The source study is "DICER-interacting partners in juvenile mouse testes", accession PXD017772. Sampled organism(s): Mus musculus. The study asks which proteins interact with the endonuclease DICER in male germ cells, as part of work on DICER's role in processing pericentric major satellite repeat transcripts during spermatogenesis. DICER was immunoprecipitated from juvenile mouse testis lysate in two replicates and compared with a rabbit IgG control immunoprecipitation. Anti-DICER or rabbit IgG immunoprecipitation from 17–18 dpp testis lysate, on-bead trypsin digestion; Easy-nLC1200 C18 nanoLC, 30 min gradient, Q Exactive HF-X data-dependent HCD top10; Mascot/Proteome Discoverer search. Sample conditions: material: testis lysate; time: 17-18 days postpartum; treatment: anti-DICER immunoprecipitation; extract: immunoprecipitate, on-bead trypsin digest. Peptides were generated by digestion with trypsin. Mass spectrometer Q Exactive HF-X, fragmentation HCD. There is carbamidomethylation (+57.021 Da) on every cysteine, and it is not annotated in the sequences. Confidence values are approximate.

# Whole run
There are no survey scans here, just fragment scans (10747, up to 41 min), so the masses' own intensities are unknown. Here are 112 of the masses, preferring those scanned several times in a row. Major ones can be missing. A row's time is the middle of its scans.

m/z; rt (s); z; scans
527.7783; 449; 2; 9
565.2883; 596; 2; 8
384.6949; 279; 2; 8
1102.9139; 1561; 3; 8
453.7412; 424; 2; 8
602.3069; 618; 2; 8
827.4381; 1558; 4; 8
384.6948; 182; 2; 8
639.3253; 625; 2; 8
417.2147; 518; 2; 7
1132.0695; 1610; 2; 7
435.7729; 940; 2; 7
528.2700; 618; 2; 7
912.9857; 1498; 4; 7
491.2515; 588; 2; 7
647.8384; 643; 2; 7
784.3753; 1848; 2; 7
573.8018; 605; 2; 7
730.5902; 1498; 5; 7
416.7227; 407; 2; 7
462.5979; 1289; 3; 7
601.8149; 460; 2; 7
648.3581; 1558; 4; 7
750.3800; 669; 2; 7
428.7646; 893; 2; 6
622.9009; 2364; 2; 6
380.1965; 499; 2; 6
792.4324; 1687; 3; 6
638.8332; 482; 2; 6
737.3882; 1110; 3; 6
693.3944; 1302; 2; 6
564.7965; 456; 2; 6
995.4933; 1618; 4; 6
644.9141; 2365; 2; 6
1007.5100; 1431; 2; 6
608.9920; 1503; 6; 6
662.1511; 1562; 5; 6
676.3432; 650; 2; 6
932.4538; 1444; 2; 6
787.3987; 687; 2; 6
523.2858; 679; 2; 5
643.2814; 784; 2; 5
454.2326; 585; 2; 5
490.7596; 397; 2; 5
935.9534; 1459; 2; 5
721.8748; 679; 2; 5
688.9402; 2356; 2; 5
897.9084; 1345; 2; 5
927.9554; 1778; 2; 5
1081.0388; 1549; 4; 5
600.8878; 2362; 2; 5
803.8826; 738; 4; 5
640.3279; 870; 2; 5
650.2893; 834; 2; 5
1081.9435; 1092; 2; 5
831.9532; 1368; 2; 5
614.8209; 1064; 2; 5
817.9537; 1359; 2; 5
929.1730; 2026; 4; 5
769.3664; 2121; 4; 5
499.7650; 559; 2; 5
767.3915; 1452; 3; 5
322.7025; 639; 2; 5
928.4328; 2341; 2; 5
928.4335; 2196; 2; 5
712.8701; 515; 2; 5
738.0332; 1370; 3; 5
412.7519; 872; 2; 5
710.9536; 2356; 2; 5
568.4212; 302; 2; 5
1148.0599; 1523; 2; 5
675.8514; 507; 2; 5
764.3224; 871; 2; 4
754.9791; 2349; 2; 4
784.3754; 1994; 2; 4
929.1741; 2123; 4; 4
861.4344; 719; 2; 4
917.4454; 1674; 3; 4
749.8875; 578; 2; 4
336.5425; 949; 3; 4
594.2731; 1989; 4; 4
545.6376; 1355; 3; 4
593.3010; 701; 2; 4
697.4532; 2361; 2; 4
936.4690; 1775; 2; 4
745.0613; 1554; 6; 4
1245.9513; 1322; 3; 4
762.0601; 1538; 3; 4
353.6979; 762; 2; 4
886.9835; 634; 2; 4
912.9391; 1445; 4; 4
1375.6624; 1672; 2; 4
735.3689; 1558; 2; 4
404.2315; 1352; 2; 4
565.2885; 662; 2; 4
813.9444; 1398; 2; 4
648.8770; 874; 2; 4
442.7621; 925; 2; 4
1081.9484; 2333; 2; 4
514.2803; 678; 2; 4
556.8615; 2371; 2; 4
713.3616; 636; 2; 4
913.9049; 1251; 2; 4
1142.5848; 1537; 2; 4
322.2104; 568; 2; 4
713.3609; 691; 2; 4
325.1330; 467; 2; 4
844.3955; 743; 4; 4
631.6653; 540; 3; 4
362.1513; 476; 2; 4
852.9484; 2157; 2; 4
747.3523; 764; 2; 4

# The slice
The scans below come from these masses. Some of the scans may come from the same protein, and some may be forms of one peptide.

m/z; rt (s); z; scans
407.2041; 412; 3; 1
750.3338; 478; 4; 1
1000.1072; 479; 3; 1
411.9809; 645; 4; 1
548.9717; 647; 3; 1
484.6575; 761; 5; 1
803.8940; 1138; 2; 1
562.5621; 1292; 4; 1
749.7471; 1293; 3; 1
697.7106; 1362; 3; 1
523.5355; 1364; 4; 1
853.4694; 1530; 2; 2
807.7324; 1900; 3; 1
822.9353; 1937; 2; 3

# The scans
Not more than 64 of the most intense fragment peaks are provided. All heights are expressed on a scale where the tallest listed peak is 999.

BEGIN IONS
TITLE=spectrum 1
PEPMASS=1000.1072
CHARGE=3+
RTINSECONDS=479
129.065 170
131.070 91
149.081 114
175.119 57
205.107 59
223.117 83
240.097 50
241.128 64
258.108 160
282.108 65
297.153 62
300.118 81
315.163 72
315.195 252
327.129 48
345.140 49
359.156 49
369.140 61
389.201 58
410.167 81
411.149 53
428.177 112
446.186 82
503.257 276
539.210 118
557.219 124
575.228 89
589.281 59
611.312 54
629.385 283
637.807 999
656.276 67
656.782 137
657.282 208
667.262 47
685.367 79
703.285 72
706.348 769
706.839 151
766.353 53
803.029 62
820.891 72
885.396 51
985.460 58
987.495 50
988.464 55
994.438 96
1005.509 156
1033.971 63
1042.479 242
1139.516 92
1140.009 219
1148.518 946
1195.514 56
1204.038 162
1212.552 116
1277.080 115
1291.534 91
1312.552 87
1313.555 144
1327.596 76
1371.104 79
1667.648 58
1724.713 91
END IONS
Ions assigned: 129.065: b2; 175.119: y1; 240.097: b3-H2O; 258.108: b3; 315.195: y5(2+); 327.129: b4-H2O; 345.140: b4; 359.156: TEQ internal; 428.177: b5-H2O; 446.186: b5; 503.257: y9(2+); 557.219: b6-H2O; 575.228: b6; 589.281: y11(2+); 629.385: y5; 637.807: y12(2+); 703.285: b7; 706.348: y13(2+); 820.891: y15(2+); 985.460: y18(2+); 987.495: y9-H2O; 994.438: p-NH3(3+); 1005.509: y9; 1033.971: y19-NH3(2+); 1042.479: y19(2+); 1139.516: y21-H2O(2+); 1140.009: y21-NH3(2+); 1148.518: y21(2+); 1204.038: y22-NH3(2+); 1212.552: y22(2+); 1277.080: y23(2+); 1327.596: y24(2+); 1371.104: y25(2+); 1724.713: b16
Possible sequences:
* GAESTEQPDNSNQTQHPGDSSSDGLRQR, 0.99
Source protein: Homocysteine-responsive endoplasmic reticulum-resident ubiquitin-like domain member 1 protein (Herpud1, Q9JJK5)

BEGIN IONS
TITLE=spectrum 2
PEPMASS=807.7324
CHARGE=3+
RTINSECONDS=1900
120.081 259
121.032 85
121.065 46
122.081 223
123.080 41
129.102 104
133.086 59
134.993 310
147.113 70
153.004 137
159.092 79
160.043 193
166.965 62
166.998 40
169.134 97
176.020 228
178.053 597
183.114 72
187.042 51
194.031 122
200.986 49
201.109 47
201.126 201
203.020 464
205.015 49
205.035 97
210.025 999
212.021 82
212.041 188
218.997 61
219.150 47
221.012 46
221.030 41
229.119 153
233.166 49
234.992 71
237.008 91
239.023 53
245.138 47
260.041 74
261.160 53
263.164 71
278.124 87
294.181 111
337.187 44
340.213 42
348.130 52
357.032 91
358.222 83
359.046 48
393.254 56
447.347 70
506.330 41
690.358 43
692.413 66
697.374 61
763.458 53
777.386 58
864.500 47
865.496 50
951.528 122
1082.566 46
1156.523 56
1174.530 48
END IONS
Ions assigned: 120.081: Imm-F; 129.102: y1-H2O; 147.113: y1; 159.092: Imm-W; 201.126: a2; 229.119: b2; 294.181: y2; 393.254: y3; 506.330: y4; 692.413: y5; 763.458: y6; 864.500: y7; 865.496: y7 isotope; 951.528: y8; 1082.566: y9; 1174.530: b11-H2O
Possible sequences:
* EVLDPEHTSPSFMSTAWLVFK, 0.99
Source protein: Homocysteine-responsive endoplasmic reticulum-resident ubiquitin-like domain member 1 protein (Herpud1, Q9JJK5)

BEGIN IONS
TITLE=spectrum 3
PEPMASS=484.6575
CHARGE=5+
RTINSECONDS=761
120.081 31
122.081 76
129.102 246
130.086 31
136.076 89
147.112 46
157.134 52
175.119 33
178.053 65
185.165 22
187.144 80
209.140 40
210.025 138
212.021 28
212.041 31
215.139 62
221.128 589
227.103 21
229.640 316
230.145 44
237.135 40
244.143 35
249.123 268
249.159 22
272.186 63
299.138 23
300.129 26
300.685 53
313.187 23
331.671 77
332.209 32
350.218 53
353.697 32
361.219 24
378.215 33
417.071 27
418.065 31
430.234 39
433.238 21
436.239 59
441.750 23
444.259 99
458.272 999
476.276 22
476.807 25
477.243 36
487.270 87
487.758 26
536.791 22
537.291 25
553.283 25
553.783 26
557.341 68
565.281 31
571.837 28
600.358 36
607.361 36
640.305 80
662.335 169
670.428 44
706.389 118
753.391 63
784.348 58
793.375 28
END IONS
Ions assigned: 129.102: y1-H2O; 130.086: y1-NH3; 147.112: y1; 209.140: a2; 237.135: b2; 244.143: b4(2+); 300.685: b5(2+); 331.671: y6(2+); 332.209: b3-H2O; 350.218: b3; 430.234: b7(2+); 436.239: y4; 536.791: b9(2+); 537.291: b9(2+) isotope; 553.283: y10(2+); 553.783: y10(2+) isotope; 565.281: y5; 600.358: b5; 662.335: y6; 706.389: b12(2+); 793.375: y7
Possible sequences:
* HVLHLVCNVKNPSKMPETSTK, 0.99
Source protein: Homocysteine-responsive endoplasmic reticulum-resident ubiquitin-like domain member 1 protein (Herpud1, Q9JJK5)

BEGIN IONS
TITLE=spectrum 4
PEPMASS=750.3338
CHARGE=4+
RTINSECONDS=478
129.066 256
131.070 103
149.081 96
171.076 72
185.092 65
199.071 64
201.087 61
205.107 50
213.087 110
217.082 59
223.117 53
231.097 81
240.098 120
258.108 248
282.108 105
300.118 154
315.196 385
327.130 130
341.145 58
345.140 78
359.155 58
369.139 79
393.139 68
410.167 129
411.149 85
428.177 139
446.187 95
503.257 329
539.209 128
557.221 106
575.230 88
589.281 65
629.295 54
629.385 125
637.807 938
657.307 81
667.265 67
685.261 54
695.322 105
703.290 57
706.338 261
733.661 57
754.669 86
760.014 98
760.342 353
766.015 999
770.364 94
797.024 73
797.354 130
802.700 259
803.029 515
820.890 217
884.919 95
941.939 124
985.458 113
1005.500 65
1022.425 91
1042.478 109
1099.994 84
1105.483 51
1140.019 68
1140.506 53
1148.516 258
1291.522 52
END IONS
The same neutral mass as scan 1, at another charge and at about the same time. The peaks in common include that scan's y9(2+), y11(2+), y12(2+), y13(2+), y15(2+), y18(2+), y19(2+) and y21(2+).
Ions assigned: 129.066: b2; 185.092: PD-CO internal; 199.071: ES-H2O internal; 201.087: AE internal; 213.087: PD internal; 217.082: ES internal; 231.097: TE internal; 240.098: b3-H2O; 258.108: b3; 315.196: y5(2+); 327.130: b4-H2O; 341.145: QPD internal; 345.140: b4; 359.155: TEQ internal; 428.177: b5-H2O; 446.187: b5; 503.257: y9(2+); 557.221: b6-H2O; 575.230: b6; 589.281: y11(2+); 629.295: y12-NH3(2+); 629.385: y5; 637.807: y12(2+); 657.307: y18(3+); 695.322: y19(3+); 703.290: b7; 706.338: y13(2+); 733.661: y20(3+); 766.015: y21(3+); 770.364: y14(2+); 820.890: y15(2+); 884.919: y16(2+); 941.939: y17(2+); 985.458: y18(2+); 1005.500: y9; 1042.478: y19(2+); 1099.994: y20(2+); 1148.516: y21(2+)
Possible sequences:
* GAESTEQPDNSNQTQHPGDSSSDGLRQR, 0.99
Source protein: Homocysteine-responsive endoplasmic reticulum-resident ubiquitin-like domain member 1 protein (Herpud1, Q9JJK5)

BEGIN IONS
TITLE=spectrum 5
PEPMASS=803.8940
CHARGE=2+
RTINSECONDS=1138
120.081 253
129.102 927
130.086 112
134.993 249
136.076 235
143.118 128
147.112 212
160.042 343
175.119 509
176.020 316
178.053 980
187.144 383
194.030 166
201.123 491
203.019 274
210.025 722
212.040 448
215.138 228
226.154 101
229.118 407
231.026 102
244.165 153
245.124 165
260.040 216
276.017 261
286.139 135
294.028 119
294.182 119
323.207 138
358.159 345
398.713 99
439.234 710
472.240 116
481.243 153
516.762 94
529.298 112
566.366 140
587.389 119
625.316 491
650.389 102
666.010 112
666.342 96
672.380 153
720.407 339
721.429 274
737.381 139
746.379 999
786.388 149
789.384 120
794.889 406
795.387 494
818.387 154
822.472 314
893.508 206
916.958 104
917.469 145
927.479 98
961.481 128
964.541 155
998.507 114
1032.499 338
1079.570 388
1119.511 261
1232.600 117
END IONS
Ions assigned: 175.119: y1; 201.123: a2; 229.118: b2; 245.124: y2-NH3; 358.159: b3; 439.234: y7(2+); 625.316: y11(2+); 737.381: y13-H2O(2+); 746.379: y13(2+); 794.889: p-H2O(2+); 795.387: p-H2O(2+) isotope; 1119.511: y10-NH3; 1232.600: y11-NH3
Possible sequences:
* DLELSGDRSWSVSR, 0.90
Source protein: Homocysteine-responsive endoplasmic reticulum-resident ubiquitin-like domain member 1 protein (Herpud1, Q9JJK5)

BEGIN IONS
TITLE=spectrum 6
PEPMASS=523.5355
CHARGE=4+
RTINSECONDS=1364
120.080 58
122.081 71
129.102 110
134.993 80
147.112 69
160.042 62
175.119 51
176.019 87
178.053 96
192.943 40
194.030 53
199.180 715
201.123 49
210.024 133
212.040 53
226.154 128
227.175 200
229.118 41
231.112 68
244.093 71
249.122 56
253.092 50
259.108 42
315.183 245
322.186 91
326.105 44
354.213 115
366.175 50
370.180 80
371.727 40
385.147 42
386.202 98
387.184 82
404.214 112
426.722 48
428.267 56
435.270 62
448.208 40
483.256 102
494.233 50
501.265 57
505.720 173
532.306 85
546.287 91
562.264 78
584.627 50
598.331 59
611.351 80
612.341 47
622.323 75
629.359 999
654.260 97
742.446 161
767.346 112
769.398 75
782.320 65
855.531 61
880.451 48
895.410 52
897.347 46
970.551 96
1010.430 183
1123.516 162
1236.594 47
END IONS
Ions assigned: 129.102: y1-H2O; 147.112: y1; 199.180: a2; 201.123: LD-CO internal; 226.154: PK internal; 227.175: b2; 229.118: LD internal; 244.093: QD internal; 253.092: DH internal; 315.183: y5(2+); 354.213: PKQ internal; 366.175: LDH internal; 371.727: y6(2+); 386.202: y3-H2O; 387.184: y3-NH3; 404.214: y3; 428.267: y7(2+); 483.256: PKQE internal; 494.233: LDHQ internal; 532.306: y4; 546.287: y13(3+); 584.627: y14(3+); 611.351: y5-H2O; 612.341: y5-NH3; 622.323: y15(3+); 629.359: y5; 742.446: y6; 855.531: y7; 970.551: y8; 1236.594: b10
Possible sequences:
* LLLDHQCLQDLLPKQEK, 0.99
Source protein: Homocysteine-responsive endoplasmic reticulum-resident ubiquitin-like domain member 1 protein (Herpud1, Q9JJK5)

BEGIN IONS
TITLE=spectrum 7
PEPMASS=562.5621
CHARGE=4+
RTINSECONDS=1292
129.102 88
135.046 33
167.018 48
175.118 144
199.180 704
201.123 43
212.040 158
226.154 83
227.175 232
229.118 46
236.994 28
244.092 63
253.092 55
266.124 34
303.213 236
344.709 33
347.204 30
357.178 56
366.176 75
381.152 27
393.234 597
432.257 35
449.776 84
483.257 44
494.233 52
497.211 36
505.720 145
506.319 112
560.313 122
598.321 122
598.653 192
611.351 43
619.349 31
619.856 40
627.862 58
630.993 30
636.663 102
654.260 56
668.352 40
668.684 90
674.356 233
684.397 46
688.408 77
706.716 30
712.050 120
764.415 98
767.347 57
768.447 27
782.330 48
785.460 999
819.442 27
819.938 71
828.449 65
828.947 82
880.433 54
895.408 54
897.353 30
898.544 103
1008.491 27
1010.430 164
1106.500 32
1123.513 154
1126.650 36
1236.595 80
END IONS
Relative to scan 6, this peptide measures about 156.11 Da heavier. Shared peaks include scan 6's b2 and b10. Shifted by that mass, divided by the ion's charge: scan 6's y1 to 303.213 (y2 here), y3 to 560.313 (y4 here), y4 to 688.408 (y5 here), y5 to 785.460 (y6 here), y5(2+) to 393.234 (y6(2+) here).
Ions assigned: 175.118: y1; 199.180: a2; 201.123: LD-CO internal; 226.154: PK internal; 227.175: b2; 229.118: LD internal; 244.092: QD internal; 253.092: DH internal; 266.124: HQ internal; 303.213: y2; 344.709: y5(2+); 357.178: LQD internal; 366.176: LDH internal; 381.152: DHQ internal; 393.234: y6(2+); 432.257: y3; 449.776: y7(2+); 483.257: PKQE internal; 494.233: LDHQ internal; 506.319: y8(2+); 560.313: y4; 598.321: y14(3+); 598.653: y14(3+) isotope; 611.351: PKQEK internal; 619.349: y10-NH3(2+); 619.856: y10-NH3(2+) isotope; 627.862: y10(2+); 636.663: y15(3+); 674.356: y16(3+); 684.397: y11(2+); 688.408: y5; 712.050: y17(3+); 764.415: y12(2+); 785.460: y6; 819.442: y13-H2O(2+); 819.938: y13-NH3(2+); 828.449: y13(2+); 828.947: y13(2+) isotope; 880.433: b7; 898.544: y7; 1126.650: y9; 1236.595: b10
Possible sequences:
* LLLDHQCLQDLLPKQEKR, 0.99
Source protein: Homocysteine-responsive endoplasmic reticulum-resident ubiquitin-like domain member 1 protein (Herpud1, Q9JJK5)

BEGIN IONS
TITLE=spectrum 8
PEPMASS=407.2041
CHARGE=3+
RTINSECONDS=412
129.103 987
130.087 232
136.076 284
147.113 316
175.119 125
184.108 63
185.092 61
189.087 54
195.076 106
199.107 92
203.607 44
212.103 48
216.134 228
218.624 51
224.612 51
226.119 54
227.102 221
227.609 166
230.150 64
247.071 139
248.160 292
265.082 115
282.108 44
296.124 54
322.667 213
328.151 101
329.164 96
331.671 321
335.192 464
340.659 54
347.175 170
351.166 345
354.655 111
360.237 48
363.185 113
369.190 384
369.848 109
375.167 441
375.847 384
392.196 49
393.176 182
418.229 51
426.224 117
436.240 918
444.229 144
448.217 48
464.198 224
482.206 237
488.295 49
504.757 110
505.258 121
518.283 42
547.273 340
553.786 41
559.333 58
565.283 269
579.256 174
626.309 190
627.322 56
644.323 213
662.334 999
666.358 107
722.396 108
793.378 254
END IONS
Against scan 3, the neutral mass is about 1199.66 Da lighter. Shared peaks include scan 3's y1, y4, y5, y6, y6(2+) and y7.
Ions assigned: 129.103: y1-H2O; 130.087: y1-NH3; 147.113: y1; 184.108: a2; 185.092: PS internal; 189.087: TS internal; 195.076: b2-NH3; 199.107: PE-CO internal; 212.103: b2; 216.134: SK internal; 218.624: y4(2+); 227.102: PE internal; 230.150: y2-H2O; 248.160: y2; 282.108: b3-NH3; 322.667: y6-H2O(2+); 328.151: PET internal; 329.164: SKM-H2O internal; 331.671: y6(2+); 335.192: y3; 347.175: SKM internal; 369.190: y10(3+); 418.229: y4-H2O; 436.240: y4; 444.229: PSKM internal; 504.757: y9(2+); 505.258: y9(2+) isotope; 547.273: y5-H2O; 565.283: y5; 644.323: y6-H2O; 662.334: y6; 793.378: y7
Possible sequences:
* NPSKMPETSTK, 0.99
Source protein: Homocysteine-responsive endoplasmic reticulum-resident ubiquitin-like domain member 1 protein (Herpud1, Q9JJK5)

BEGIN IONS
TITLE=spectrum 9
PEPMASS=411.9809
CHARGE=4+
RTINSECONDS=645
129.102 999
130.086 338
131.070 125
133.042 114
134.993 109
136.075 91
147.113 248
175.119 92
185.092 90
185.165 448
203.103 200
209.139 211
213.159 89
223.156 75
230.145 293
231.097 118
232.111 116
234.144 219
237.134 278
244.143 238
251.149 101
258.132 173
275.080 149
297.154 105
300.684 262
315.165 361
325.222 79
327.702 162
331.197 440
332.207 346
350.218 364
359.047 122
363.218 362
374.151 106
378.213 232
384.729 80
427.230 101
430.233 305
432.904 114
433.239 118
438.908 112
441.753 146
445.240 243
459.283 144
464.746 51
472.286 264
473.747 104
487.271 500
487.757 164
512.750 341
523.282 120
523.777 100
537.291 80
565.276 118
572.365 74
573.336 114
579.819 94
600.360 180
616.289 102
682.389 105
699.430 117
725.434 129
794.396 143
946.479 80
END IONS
Compared with scan 3, this peptide measures about 774.36 Da lighter. The peaks in common include scan 3's b2, b3, b4(2+), b5, b5(2+), b7(2+) and y1.
Ions assigned: 129.102: y1-H2O; 130.086: y1-NH3; 133.042: Imm-C(cam); 147.113: y1; 185.092: PS internal; 185.165: VL-CO internal; 209.139: a2; 213.159: VL internal; 223.156: LH-CO internal; 234.144: y2; 237.134: b2; 244.143: b4(2+); 251.149: LH internal; 275.080: CN internal; 300.684: b5(2+); 327.702: y6-H2O(2+); 331.197: y3; 332.207: b3-H2O; 350.218: b3; 374.151: VCN internal; 427.230: y4-H2O; 430.233: b7(2+); 438.908: b11(3+); 445.240: y4; 459.283: a4; 473.747: y8(2+); 487.271: b4; 523.282: y9(2+); 572.365: a5; 573.336: y5; 579.819: y10(2+); 600.360: b5; 699.430: b6; 946.479: y8
Possible sequences:
* HVLHLVCNVKNPSK, 0.99
Source protein: Homocysteine-responsive endoplasmic reticulum-resident ubiquitin-like domain member 1 protein (Herpud1, Q9JJK5)

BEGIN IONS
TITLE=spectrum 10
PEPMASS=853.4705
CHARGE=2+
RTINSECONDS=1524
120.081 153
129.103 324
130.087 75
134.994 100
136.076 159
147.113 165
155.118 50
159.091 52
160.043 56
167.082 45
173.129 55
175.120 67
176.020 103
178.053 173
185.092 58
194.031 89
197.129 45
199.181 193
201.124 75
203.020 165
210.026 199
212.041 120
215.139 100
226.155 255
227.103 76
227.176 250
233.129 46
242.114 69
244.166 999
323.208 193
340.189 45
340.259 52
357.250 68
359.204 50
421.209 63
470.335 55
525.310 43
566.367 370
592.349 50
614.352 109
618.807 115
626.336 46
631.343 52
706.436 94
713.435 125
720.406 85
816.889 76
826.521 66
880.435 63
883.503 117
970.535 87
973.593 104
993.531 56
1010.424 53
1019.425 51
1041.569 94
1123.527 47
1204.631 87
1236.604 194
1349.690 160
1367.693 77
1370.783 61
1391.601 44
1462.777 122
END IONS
Against scan 6, the neutral mass is about 385.19 Da lighter. Recurring here: scan 6's b2, b10 and y1. Moved by the same mass: scan 6's y5 to 244.166 (y2 here), y6 to 357.250 (y3 here), y7 to 470.335 (y4 here).
Ions assigned: 129.103: y1-H2O; 130.087: y1-NH3; 147.113: y1; 199.181: a2; 226.155: y2-H2O; 227.176: b2; 244.166: y2; 340.259: b3; 357.250: y3; 470.335: y4; 592.349: b5; 618.807: b10(2+); 626.336: y10(2+); 720.406: b6; 880.435: b7; 1236.604: b10; 1349.690: b11; 1462.777: b12
Possible sequences:
* LLLDHQCLQDLLPK, 0.99
Source protein: Homocysteine-responsive endoplasmic reticulum-resident ubiquitin-like domain member 1 protein (Herpud1, Q9JJK5)

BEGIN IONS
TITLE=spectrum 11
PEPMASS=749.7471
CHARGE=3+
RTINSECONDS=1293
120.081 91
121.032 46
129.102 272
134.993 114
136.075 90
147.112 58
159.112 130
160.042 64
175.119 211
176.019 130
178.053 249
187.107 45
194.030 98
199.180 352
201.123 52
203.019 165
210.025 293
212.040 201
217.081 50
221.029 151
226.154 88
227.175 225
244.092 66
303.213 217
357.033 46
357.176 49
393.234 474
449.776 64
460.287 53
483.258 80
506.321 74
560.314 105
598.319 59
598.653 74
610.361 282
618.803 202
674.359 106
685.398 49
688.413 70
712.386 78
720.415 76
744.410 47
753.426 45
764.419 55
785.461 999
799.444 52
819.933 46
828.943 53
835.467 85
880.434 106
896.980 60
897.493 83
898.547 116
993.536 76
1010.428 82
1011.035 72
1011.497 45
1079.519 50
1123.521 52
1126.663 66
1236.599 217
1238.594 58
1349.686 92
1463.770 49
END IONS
The same neutral mass as scan 7, in a different charge state and at about the same time. Shared peaks include that scan's y6, y6(2+), y7, y7(2+), y8(2+), y9, y12(2+) and y16(3+).
Ions assigned: 175.119: y1; 199.180: a2; 226.154: PK internal; 227.175: b2; 244.092: QD internal; 303.213: y2; 357.176: LQD internal; 393.234: y6(2+); 449.776: y7(2+); 483.258: PKQE internal; 506.321: y8(2+); 560.314: y4; 618.803: b10(2+); 674.359: y16(3+); 688.413: y5; 764.419: y12(2+); 785.461: y6; 819.933: y13-NH3(2+); 835.467: b14-H2O(2+); 880.434: b7; 896.980: y14(2+); 898.547: y7; 1011.035: y16(2+); 1126.663: y9; 1236.599: b10; 1349.686: b11
Possible sequences:
* LLLDHQCLQDLLPKQEKR, 0.99
Source protein: Homocysteine-responsive endoplasmic reticulum-resident ubiquitin-like domain member 1 protein (Herpud1, Q9JJK5)

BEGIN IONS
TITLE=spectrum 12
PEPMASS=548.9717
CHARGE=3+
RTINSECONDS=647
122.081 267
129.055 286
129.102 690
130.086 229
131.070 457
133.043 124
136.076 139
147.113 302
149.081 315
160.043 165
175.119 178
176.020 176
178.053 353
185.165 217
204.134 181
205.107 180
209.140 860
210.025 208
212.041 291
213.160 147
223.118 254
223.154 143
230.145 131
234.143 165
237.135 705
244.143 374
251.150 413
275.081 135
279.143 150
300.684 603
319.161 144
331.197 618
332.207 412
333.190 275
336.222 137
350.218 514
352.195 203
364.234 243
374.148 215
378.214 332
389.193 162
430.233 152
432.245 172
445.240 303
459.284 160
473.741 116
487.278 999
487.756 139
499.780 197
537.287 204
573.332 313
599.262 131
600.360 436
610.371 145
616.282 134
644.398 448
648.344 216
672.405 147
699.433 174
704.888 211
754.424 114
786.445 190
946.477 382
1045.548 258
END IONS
The same neutral mass as scan 9, at another charge and at about the same time. Shared peaks include that scan's b7(2+), y1, y2, y3, y4, y5, y8 and y8(2+).
Ions assigned: 129.102: y1-H2O; 130.086: y1-NH3; 133.043: Imm-C(cam); 147.113: y1; 185.165: VL-CO internal; 209.140: a2; 213.160: VL internal; 223.154: LH-CO internal; 234.143: y2; 237.135: b2; 244.143: b4(2+); 251.150: LH internal; 275.081: CN internal; 300.684: b5(2+); 331.197: y3; 332.207: b3-H2O; 350.218: b3; 364.234: LHL internal; 374.148: VCN internal; 430.233: b7(2+); 445.240: y4; 459.284: a4; 473.741: y8(2+); 487.278: b4; 573.332: y5; 600.360: b5; 648.344: y11(2+); 672.405: y6; 699.433: b6; 704.888: y12(2+); 754.424: y13(2+); 786.445: y7; 946.477: y8; 1045.548: y9
Possible sequences:
* HVLHLVCNVKNPSK, 0.99
Source protein: Homocysteine-responsive endoplasmic reticulum-resident ubiquitin-like domain member 1 protein (Herpud1, Q9JJK5)

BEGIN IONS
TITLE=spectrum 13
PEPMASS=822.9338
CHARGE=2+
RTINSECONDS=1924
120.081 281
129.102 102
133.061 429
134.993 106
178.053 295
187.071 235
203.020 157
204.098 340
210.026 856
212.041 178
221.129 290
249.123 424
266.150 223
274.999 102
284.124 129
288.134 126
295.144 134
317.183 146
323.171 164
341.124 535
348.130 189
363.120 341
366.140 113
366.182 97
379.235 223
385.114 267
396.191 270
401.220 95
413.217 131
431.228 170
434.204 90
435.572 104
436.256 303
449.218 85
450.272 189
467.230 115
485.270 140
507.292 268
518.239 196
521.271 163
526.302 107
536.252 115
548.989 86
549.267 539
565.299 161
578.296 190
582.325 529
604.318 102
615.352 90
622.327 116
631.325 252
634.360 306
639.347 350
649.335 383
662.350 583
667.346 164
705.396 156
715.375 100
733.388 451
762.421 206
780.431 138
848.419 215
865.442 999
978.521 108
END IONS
Ions assigned: 120.081: Imm-F; 133.061: y1; 187.071: y2-NH3; 204.098: y2; 221.129: a2; 249.123: b2; 266.150: PPA internal; 284.124: PEG internal; 295.144: FF internal; 317.183: y3; 323.171: GPPA internal; 366.182: FFA internal; 379.235: PPAL internal; 396.191: b3; 449.218: b4-H2O; 450.272: PPALA internal; 467.230: b4; 485.270: y5; 536.252: b5-H2O; 549.267: PEGPPA internal; 565.299: y6-NH3; 582.325: y6; 639.347: y7; 649.335: b6-H2O; 667.346: b6; 762.421: b7-H2O; 780.431: b7; 848.419: y9-NH3; 865.442: y9; 978.521: y10
Possible sequences:
* TFFASLLPEGPPALAN, 0.99
Source protein: Homocysteine-responsive endoplasmic reticulum-resident ubiquitin-like domain member 1 protein (Herpud1, Q9JJK5)

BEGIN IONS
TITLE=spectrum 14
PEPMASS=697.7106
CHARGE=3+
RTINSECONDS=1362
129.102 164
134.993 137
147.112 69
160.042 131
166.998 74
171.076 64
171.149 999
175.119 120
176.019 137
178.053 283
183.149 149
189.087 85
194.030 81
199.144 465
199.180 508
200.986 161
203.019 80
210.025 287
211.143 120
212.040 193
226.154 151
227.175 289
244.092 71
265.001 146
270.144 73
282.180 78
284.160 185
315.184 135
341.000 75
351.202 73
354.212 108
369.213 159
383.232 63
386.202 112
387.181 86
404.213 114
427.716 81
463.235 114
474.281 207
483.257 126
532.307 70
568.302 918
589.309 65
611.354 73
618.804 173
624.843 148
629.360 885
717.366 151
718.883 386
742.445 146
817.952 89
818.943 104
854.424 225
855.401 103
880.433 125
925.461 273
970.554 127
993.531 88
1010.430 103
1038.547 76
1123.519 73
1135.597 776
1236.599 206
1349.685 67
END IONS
The same neutral mass as scan 6, at another charge and at about the same time. The peaks in common include scan 6's b10, y1, y3, y4, y5, y5(2+), y6 and y8.
Ions assigned: 129.102: y1-H2O; 147.112: y1; 199.180: a2; 227.175: b2; 315.184: y5(2+); 354.212: PKQ internal; 386.202: y3-H2O; 404.213: y3; 483.257: PKQE internal; 532.307: y4; 611.354: y5-H2O; 618.804: b10(2+); 629.360: y5; 742.445: y6; 880.433: b7; 970.554: y8; 1236.599: b10; 1349.685: b11
Possible sequences:
* LLLDHQCLQDLLPKQEK, 0.99
Source protein: Homocysteine-responsive endoplasmic reticulum-resident ubiquitin-like domain member 1 protein (Herpud1, Q9JJK5)

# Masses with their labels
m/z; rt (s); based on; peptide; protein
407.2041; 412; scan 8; NPSKMPETSTK; Herpud1
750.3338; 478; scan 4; GAESTEQPDNSNQTQHPGDSSSDGLRQR; Herpud1
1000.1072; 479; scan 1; GAESTEQPDNSNQTQHPGDSSSDGLRQR; Herpud1
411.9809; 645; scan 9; HVLHLVCNVKNPSK; Herpud1
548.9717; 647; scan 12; HVLHLVCNVKNPSK; Herpud1
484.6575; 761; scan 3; HVLHLVCNVKNPSKMPETSTK; Herpud1
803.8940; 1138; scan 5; DLELSGDRSWSVSR; Herpud1
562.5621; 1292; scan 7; LLLDHQCLQDLLPKQEKR; Herpud1
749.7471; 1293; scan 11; LLLDHQCLQDLLPKQEKR; Herpud1
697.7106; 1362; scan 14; LLLDHQCLQDLLPKQEK; Herpud1
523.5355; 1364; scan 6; LLLDHQCLQDLLPKQEK; Herpud1
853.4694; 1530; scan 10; LLLDHQCLQDLLPK; Herpud1
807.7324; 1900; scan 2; EVLDPEHTSPSFMSTAWLVFK; Herpud1
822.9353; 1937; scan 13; TFFASLLPEGPPALAN; Herpud1

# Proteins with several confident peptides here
- Scans 1, 2, 3, 4, 5, 6, 7, 8, 9, 10, 11, 12, 13 and 14: 10 peptides of Homocysteine-responsive endoplasmic reticulum-resident ubiquitin-like domain member 1 protein (Herpud1, Q9JJK5). These scans cover residues 23-36, 62-128 and 355-391 of its 391 residues.